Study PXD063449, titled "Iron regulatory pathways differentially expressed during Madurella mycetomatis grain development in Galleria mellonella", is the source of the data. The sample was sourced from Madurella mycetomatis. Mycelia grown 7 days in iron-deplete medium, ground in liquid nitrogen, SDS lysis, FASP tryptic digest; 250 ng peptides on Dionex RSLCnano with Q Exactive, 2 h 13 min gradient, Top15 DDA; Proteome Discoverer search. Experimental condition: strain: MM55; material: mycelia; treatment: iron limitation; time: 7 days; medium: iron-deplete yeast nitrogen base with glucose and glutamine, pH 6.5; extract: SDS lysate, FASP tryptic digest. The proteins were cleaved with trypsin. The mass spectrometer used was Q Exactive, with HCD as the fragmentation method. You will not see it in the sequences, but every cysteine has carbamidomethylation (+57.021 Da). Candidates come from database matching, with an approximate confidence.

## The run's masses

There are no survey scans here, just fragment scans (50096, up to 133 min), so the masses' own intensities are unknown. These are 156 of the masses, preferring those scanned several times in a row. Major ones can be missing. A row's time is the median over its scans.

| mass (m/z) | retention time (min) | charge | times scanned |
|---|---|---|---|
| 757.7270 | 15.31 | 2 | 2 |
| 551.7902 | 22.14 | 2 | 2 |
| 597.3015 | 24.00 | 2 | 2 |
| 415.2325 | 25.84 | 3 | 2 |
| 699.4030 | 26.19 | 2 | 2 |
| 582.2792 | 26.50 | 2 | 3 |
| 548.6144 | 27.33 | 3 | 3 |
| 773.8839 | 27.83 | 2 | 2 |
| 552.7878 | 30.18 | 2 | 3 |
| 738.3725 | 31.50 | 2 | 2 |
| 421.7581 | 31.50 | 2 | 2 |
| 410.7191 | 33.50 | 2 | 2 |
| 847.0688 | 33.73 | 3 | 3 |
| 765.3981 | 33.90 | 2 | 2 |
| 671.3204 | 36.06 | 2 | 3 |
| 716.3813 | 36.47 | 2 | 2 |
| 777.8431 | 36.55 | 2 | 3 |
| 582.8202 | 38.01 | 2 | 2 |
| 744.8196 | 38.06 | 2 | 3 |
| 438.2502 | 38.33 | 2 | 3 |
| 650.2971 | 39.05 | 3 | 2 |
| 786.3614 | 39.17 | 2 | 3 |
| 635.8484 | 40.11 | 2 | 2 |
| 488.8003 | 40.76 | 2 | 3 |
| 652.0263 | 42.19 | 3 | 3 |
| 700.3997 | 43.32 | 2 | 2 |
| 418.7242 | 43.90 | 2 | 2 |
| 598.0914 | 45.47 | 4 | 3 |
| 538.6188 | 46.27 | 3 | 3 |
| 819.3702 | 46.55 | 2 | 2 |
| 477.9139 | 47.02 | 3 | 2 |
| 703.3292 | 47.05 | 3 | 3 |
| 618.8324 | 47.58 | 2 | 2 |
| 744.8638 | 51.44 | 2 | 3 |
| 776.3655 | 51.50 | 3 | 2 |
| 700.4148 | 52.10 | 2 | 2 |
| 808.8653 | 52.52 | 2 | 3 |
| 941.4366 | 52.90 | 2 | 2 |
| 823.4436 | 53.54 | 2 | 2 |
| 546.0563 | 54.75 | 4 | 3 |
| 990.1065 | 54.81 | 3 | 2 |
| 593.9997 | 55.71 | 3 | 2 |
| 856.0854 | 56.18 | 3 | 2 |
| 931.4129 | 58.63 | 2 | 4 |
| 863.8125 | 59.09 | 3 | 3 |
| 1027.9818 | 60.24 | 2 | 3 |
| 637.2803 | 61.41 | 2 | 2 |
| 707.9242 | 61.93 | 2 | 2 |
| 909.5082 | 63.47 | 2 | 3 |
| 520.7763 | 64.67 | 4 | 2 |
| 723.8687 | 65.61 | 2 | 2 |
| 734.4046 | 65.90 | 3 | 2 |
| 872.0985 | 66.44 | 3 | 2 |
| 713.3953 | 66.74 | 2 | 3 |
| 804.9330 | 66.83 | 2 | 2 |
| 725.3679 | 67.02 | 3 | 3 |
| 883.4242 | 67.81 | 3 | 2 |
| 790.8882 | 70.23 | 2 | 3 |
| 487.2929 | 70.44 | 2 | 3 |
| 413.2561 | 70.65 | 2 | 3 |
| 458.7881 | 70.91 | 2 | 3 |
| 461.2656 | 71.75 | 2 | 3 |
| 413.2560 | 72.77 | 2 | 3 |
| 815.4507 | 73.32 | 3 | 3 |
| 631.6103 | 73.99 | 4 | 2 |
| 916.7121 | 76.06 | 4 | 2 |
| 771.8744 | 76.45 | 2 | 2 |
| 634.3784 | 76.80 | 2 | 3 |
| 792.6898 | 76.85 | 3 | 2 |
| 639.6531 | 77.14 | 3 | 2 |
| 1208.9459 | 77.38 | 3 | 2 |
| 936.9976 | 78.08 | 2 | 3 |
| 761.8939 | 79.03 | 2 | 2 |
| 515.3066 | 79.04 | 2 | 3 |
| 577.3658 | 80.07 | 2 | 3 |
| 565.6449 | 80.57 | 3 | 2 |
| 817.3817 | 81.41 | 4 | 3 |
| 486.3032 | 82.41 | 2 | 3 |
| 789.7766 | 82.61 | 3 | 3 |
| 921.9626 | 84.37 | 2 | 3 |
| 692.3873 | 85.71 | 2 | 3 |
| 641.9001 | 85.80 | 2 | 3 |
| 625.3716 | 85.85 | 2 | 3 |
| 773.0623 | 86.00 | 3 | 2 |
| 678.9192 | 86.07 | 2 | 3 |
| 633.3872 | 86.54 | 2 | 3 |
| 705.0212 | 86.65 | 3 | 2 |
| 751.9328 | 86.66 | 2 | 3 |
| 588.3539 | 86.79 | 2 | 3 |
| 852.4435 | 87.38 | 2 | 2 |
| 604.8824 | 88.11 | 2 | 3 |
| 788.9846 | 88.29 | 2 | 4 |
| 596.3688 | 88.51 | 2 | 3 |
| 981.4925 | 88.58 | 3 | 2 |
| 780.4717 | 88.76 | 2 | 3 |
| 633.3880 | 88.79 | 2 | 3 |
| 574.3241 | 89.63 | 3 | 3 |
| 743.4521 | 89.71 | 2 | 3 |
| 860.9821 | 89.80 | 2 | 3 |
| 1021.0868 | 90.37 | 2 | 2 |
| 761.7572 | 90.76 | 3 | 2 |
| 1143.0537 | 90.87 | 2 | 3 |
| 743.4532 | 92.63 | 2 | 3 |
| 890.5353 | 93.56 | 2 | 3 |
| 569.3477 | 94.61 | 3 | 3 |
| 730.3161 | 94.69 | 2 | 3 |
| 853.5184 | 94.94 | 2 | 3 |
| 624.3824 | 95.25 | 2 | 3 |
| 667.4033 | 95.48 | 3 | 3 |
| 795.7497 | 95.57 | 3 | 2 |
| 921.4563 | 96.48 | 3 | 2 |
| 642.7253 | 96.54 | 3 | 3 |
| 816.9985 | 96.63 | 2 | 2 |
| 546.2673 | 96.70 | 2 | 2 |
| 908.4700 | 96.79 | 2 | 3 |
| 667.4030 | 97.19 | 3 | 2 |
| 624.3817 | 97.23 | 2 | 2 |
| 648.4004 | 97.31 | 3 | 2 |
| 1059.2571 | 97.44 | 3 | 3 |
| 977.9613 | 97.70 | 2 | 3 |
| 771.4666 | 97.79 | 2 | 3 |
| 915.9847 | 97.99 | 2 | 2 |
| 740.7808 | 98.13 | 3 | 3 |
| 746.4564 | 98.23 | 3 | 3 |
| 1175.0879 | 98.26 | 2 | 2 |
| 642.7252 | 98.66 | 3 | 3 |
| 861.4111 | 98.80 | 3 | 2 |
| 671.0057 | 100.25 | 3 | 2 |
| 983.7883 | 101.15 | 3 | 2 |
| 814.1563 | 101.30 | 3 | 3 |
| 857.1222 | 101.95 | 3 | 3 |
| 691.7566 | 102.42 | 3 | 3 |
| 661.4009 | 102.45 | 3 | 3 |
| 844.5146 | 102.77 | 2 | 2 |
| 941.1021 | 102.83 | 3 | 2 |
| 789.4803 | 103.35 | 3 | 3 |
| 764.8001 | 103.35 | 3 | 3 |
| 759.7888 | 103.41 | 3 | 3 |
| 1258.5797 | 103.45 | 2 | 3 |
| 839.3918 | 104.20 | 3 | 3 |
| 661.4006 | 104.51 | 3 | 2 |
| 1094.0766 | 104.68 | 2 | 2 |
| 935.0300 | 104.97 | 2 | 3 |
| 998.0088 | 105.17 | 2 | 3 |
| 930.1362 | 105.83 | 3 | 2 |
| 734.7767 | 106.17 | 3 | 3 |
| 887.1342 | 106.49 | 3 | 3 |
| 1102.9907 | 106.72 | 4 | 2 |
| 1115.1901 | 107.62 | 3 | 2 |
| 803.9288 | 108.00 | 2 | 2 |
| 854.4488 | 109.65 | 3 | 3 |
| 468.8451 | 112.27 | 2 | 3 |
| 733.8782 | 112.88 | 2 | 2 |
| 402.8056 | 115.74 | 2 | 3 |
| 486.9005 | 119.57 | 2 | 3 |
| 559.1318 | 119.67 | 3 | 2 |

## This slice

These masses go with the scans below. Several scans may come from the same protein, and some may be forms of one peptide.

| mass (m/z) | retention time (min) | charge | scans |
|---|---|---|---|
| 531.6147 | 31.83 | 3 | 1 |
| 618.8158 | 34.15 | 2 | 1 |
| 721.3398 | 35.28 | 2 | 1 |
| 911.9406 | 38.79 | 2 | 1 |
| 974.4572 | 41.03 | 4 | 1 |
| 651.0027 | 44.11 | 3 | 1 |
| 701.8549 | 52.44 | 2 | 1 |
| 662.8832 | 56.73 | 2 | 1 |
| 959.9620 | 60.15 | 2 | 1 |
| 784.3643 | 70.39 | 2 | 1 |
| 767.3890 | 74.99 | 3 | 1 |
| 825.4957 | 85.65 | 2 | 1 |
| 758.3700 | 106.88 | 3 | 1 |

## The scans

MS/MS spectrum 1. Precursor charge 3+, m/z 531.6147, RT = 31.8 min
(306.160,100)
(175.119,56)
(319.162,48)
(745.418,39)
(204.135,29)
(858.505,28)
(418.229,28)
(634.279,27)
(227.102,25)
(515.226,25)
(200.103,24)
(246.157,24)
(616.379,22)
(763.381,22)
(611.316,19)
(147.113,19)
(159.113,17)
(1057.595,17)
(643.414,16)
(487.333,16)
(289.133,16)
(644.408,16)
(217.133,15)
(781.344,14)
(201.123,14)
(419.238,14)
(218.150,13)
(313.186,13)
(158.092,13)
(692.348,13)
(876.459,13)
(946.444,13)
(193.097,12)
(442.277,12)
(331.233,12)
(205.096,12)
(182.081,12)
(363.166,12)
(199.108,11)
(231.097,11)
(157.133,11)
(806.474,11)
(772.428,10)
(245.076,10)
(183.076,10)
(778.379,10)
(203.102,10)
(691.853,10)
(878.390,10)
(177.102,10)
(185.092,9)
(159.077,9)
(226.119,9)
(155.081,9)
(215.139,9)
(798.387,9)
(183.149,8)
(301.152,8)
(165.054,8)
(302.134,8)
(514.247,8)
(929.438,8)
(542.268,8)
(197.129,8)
Fragment assignments: y1 (175.119); y2 (246.157); y4 (487.333); y5 (616.379); y6 (745.418); y7 (858.505); y9 (1057.595); b2 (205.096); y1-NH3 (158.092); a2 (177.102); internal-TEA (302.134); internal-AQI (313.186)
Likeliest peptide: FGTTEAQIEELKAR (prob. 0.99)
From: Mechanosensitive ion channel protein (MMYC01_204894, A0A175VYB9)

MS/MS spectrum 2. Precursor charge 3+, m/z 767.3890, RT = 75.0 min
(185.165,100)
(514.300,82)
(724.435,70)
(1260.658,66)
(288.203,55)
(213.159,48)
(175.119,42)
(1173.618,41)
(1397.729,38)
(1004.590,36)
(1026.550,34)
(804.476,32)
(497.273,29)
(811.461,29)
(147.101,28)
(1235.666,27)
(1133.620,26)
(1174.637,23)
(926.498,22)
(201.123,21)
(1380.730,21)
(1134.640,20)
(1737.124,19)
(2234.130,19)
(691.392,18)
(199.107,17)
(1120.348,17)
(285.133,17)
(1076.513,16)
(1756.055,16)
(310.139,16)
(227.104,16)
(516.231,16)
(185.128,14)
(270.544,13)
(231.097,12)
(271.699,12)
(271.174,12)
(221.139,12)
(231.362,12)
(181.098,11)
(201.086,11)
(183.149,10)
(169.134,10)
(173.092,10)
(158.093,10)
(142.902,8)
Fragment assignments: y1 (175.119); y2 (288.203); y4 (514.300); y6 (724.435); y7 (811.461); y9 (1026.550); y10 (1173.618); y11 (1260.658); y12 (1397.729); b2 (213.159); y1-NH3 (158.093); y2-NH3 (271.174); y4-NH3 (497.273); a2 (185.165); internal-AE-CO (173.092); internal-LA (185.128); internal-PE-CO (199.107); internal-AE (201.086); internal-PE (227.104); internal-FH (285.133)
Likeliest peptide: VLAEDDLFHSFTNSPIPEIR (prob. 0.99)
From: Protein MSS51, mitochondrial (MMYC01_207059, A0A175W051)

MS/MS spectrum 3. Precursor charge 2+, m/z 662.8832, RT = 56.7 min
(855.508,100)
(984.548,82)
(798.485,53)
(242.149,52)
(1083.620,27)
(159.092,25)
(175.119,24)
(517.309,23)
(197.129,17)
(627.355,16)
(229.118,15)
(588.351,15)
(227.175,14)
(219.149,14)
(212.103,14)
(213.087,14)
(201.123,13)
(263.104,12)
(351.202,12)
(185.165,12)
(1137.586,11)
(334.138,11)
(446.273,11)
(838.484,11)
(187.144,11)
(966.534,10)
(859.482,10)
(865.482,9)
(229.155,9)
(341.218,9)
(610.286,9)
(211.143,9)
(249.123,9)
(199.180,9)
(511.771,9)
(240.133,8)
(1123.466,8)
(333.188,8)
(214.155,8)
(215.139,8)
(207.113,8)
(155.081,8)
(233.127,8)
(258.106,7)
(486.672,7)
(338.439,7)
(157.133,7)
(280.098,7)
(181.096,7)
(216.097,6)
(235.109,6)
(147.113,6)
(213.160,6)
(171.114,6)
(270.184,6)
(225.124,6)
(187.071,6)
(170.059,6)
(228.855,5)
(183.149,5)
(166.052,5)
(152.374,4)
Fragment assignments: y1 (175.119); y3 (333.188); y4 (446.273); y5 (517.309); y6 (588.351); y8 (798.485); y9 (855.508); y10 (984.548); y11 (1083.620); b3 (242.149); b4 (341.218); y9-NH3 (838.484); y10-H2O (966.534); a3 (214.155); internal-GP (155.081); internal-GI (171.114); internal-PL-CO (183.149); internal-IV-CO (185.165); internal-EG (187.071); internal-IS (201.123); internal-PL (211.143); internal-IV (213.160); internal-VE (229.118); internal-GIV (270.184)
Likeliest peptide: AGIVEGPLAAISAR (prob. 0.99)
From: Uncharacterized protein (MMYC01_204010, A0A175W3H6)

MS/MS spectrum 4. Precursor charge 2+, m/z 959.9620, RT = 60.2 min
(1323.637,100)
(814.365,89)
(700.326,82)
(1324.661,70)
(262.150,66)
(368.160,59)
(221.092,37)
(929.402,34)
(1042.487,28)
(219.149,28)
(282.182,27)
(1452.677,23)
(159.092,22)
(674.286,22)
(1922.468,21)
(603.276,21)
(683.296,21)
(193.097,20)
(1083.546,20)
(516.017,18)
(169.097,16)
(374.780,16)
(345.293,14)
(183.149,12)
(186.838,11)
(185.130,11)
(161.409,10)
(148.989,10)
Fragment assignments: y2 (262.150); y5 (603.276); y6 (700.326); y7 (814.365); y8 (929.402); y9 (1042.487); y12 (1323.637); y13 (1452.677); b2 (221.092); b3 (368.160); y6-NH3 (683.296); a2 (193.097); internal-PA (169.097); internal-AI (185.130); internal-PAI (282.182)
Likeliest peptide: GYFVEPAIIDNPPEDSR (prob. 0.99)
From: aldehyde dehydrogenase (NAD(+)) (MMYC01_210320, A0A175VQ73)

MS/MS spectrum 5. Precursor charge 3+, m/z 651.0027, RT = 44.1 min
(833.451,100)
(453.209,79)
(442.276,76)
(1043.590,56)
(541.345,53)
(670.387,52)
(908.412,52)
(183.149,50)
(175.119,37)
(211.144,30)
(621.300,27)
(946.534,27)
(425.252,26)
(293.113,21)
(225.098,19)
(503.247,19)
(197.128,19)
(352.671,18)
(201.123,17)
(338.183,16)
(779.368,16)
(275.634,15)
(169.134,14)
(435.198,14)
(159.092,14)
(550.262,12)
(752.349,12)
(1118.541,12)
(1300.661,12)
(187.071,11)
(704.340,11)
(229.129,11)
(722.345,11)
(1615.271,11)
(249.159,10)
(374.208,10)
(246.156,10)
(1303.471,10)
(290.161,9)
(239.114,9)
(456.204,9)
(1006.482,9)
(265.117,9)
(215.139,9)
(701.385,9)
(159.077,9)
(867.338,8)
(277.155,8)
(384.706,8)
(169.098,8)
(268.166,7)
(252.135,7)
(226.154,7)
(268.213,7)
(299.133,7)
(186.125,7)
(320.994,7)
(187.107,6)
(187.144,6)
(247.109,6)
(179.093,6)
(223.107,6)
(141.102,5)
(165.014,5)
Fragment assignments: y1 (175.119); y2 (246.156); y4 (442.276); y5 (541.345); y6 (670.387); y7 (833.451); y8 (946.534); y9 (1043.590); b2 (225.098); b3 (338.183); b4 (453.209); b5 (550.262); b5^2+ (275.634); b6 (621.300); b7 (722.345); b8 (779.368); b9 (908.412); b11 (1118.541); y2-NH3 (229.129); y4-NH3 (425.252); b4-H2O (435.198); b7-H2O (704.340); b7-H2O^2+ (352.671); internal-PA-CO (141.102); internal-TG (159.077); internal-PA (169.098); internal-VP-CO (169.134); internal-PL-CO (183.149); internal-GE (187.071); internal-VP (197.128); internal-SI (201.123); internal-PL (211.144); internal-LY-CO (249.159); internal-YE-CO (265.117); internal-PVA (268.166); internal-LY (277.155); internal-YE (293.113); internal-PLY (374.208); internal-EPLY (503.247)
Likeliest peptide: HSIDPATGEPLYEVPVAR (prob. 0.99)
From: aldehyde dehydrogenase (NAD(+)) (MMYC01_210320, A0A175VQ73)

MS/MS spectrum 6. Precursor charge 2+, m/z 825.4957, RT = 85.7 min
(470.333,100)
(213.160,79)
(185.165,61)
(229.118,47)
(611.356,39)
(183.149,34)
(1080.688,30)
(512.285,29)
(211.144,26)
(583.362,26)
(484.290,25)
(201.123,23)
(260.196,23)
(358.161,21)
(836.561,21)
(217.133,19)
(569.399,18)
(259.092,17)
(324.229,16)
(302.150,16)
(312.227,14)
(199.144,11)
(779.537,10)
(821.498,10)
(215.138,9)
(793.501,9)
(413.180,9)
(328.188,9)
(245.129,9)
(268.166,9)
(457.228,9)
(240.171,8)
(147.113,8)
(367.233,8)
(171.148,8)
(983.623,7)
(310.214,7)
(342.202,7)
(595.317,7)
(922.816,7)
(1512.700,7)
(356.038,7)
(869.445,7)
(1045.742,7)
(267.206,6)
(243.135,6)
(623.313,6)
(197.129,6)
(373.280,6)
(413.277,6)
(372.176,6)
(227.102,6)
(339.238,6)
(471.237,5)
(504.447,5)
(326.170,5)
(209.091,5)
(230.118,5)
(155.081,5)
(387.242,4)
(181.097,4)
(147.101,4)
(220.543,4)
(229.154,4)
Fragment assignments: y1 (147.113); y2 (260.196); y3 (373.280); y4 (470.333); y5 (569.399); y7 (779.537); y8 (836.561); y9 (983.623); y10 (1080.688); b2 (213.160); b3 (312.227); a2 (185.165); internal-GPI (268.166); internal-PFG (302.150); internal-PIV (310.214); internal-PLL (324.229); internal-VVE (328.188); internal-VEE (358.161); internal-GPIV (367.233); internal-VVEE (457.228); internal-PFGPI (512.285); internal-PFGPIV (611.356)
Likeliest peptide: IVVEEPFGPIVPLLK (prob. 0.99)
From: aldehyde dehydrogenase (NAD(+)) (MMYC01_210320, A0A175VQ73)

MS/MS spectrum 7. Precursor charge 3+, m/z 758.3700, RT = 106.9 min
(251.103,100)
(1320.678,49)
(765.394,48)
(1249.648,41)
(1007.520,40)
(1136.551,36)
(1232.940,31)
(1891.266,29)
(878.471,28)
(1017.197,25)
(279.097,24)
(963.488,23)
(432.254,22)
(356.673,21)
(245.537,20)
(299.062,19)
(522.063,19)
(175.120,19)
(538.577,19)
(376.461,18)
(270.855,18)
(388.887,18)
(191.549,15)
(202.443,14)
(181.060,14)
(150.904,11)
Fragment assignments: none made
Likeliest peptide: no reliable match

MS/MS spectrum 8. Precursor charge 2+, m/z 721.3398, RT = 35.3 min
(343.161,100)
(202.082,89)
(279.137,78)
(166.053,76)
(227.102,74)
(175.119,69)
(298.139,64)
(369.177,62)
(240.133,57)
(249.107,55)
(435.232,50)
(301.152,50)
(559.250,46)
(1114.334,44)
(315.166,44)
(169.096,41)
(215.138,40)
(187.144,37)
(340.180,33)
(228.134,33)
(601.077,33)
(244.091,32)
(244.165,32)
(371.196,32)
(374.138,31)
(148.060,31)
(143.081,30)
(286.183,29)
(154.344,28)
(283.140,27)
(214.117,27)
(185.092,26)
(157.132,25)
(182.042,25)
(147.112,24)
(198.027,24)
Fragment assignments: none made
Likeliest peptide: no reliable match

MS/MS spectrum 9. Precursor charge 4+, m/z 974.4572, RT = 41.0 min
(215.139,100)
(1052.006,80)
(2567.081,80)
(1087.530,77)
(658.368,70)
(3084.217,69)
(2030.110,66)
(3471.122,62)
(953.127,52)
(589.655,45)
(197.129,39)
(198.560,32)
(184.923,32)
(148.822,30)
Fragment assignments: y6 (658.368); y21^2+ (1052.006); y22^2+ (1087.530); a2 (215.139)
Likeliest peptide: EIEMQSGADETIGDKDAPPPERPPPSSSSGGDAMALPR at M+2 (prob. 0.60)
From: Uncharacterized protein (MMYC01_204010, A0A175W3H6), if the peptide is right

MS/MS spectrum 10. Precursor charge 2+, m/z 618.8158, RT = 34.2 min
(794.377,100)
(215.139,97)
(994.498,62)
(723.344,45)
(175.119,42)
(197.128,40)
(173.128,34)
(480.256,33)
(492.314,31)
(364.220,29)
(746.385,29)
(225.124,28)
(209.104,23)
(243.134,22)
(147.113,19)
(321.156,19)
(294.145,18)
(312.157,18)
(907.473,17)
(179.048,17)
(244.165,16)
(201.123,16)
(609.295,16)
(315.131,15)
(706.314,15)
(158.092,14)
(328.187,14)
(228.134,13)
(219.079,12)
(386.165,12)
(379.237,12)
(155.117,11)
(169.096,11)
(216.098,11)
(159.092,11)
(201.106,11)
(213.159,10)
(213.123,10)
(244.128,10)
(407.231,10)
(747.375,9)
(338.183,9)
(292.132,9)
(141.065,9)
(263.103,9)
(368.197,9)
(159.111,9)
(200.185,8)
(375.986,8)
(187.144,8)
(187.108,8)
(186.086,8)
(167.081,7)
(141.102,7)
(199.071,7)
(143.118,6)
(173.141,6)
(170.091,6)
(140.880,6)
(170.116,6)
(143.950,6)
Fragment assignments: y1 (175.119); y2 (338.183); y4 (480.256); y5 (609.295); y6 (723.344); y7 (794.377); y8 (907.473); y9 (994.498); b2 (243.134); y1-NH3 (158.092); y2-NH3 (321.156); y6-NH3 (706.314); b2-H2O (225.124); b3-H2O (312.157); a2 (215.139); internal-LS-CO (173.128); internal-AN (186.086); internal-LS (201.123); internal-ANE (315.131); internal-ANEA (386.165)
Likeliest peptide: ELSIANEAAYR (prob. 0.99)
From: Uncharacterized protein (MMYC01_204010, A0A175W3H6)

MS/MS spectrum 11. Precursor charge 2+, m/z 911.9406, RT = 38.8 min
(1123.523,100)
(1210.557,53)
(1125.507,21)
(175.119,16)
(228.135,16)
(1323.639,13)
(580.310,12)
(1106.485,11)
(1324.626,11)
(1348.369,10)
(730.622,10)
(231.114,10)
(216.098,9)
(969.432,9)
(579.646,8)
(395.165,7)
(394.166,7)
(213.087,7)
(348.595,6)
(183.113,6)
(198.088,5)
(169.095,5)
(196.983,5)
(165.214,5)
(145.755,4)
Fragment assignments: y1 (175.119); y4 (580.310); y9 (1123.523); y10 (1210.557); y11 (1323.639); b2 (228.135); b11-NH3 (1125.507); internal-NT-H2O (198.088); internal-NT (216.098)
Likeliest peptide: LNTGNLSPGCQTYLER (prob. 0.90)
From: Uncharacterized protein (MMYC01_204010, A0A175W3H6)

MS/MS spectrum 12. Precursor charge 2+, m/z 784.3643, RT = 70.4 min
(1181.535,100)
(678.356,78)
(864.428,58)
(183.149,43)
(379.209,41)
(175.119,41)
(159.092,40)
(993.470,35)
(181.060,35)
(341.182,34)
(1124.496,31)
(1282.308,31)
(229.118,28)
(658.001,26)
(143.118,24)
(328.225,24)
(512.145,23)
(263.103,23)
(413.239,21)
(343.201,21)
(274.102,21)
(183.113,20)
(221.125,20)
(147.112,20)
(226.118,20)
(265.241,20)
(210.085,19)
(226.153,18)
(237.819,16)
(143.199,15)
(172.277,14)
Fragment assignments: y1 (175.119); y3 (379.209); y6 (678.356); y7 (864.428); y8 (993.470); y10 (1181.535); b3 (274.102); imm. W (159.092)
Likeliest peptide: ESGIGMEWGIEGFR (prob. 0.99)
From: aldehyde dehydrogenase (NAD(+)) (MMYC01_210320, A0A175VQ73)

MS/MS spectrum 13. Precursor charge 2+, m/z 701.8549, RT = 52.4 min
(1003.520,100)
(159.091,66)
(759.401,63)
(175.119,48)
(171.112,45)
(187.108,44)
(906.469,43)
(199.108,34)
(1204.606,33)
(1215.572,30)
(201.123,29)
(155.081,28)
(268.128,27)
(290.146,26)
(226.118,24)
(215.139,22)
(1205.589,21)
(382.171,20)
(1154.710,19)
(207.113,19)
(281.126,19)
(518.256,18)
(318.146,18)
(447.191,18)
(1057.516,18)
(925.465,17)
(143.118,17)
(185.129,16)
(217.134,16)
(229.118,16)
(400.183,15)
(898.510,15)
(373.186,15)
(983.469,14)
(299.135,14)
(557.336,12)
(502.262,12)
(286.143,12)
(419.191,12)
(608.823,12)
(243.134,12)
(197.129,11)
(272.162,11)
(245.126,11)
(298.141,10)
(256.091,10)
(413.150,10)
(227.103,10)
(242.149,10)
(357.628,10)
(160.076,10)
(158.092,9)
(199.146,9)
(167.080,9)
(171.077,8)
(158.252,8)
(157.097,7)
Fragment assignments: y1 (175.119); y2 (290.146); y3 (419.191); y4 (518.256); y7 (759.401); y8 (906.469); y9 (1003.520); y9^2+ (502.262); y11 (1204.606); b2 (199.108); b3 (286.143); b4 (400.183); y1-NH3 (158.092); b3-H2O (268.128); b4-H2O (382.171); a2 (171.112); internal-AI (185.129); internal-VE-CO (201.123); internal-PF-CO (217.134); internal-VE (229.118); internal-GAI (242.149); internal-PF (245.126); internal-PSN-H2O (281.126); internal-PSN (299.135); internal-PFGA (373.186)
Likeliest peptide: TPSNPFGAIVEDR (prob. 0.99)
From: Protein MSS51, mitochondrial (MMYC01_207059, A0A175W051)

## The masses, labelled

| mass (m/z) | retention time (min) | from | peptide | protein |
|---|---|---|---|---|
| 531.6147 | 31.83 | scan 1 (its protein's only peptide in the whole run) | FGTTEAQIEELKAR | Mechanosensitive ion channel protein (A0A175VYB9) (rests on one peptide) |
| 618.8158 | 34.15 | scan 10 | ELSIANEAAYR | Uncharacterized protein (A0A175W3H6) |
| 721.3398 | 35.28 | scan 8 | no label | - |
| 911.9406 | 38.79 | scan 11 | LNTGNLSPGCQTYLER | Uncharacterized protein (A0A175W3H6) |
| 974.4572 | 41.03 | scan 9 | EIEMQSGADETIGDKDAPPPERPPPSSSSGGDAMALPR at M+2 (uncertain) | Uncharacterized protein (A0A175W3H6), if the peptide is right |
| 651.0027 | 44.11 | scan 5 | HSIDPATGEPLYEVPVAR | aldehyde dehydrogenase (NAD(+)) (A0A175VQ73) |
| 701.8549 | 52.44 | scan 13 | TPSNPFGAIVEDR | Protein MSS51, mitochondrial (A0A175W051) |
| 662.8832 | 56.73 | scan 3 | AGIVEGPLAAISAR | Uncharacterized protein (A0A175W3H6) |
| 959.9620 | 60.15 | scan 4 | GYFVEPAIIDNPPEDSR | aldehyde dehydrogenase (NAD(+)) (A0A175VQ73) |
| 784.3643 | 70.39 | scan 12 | ESGIGMEWGIEGFR | aldehyde dehydrogenase (NAD(+)) (A0A175VQ73) |
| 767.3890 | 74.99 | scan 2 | VLAEDDLFHSFTNSPIPEIR | Protein MSS51, mitochondrial (A0A175W051) |
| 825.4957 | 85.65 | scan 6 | IVVEEPFGPIVPLLK | aldehyde dehydrogenase (NAD(+)) (A0A175VQ73) |
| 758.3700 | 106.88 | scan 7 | no label | - |

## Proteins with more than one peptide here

- Scans 2 and 13: 2 peptides of Protein MSS51, mitochondrial (MMYC01_207059, A0A175W051). These scans cover residues 85-104 and 338-350 of its 478 residues.
- Scans 3, 10 and 11: 3 peptides of Uncharacterized protein (MMYC01_204010, A0A175W3H6). These scans cover residues 121-136, 139-149 and 301-314 of its 599 residues. Scan 9 may belong here too.
- Scans 4, 5, 6 and 12: 4 peptides of aldehyde dehydrogenase (NAD(+)) (MMYC01_210320, A0A175VQ73). These scans cover residues 23-40, 356-387 and 448-461 of its 477 residues.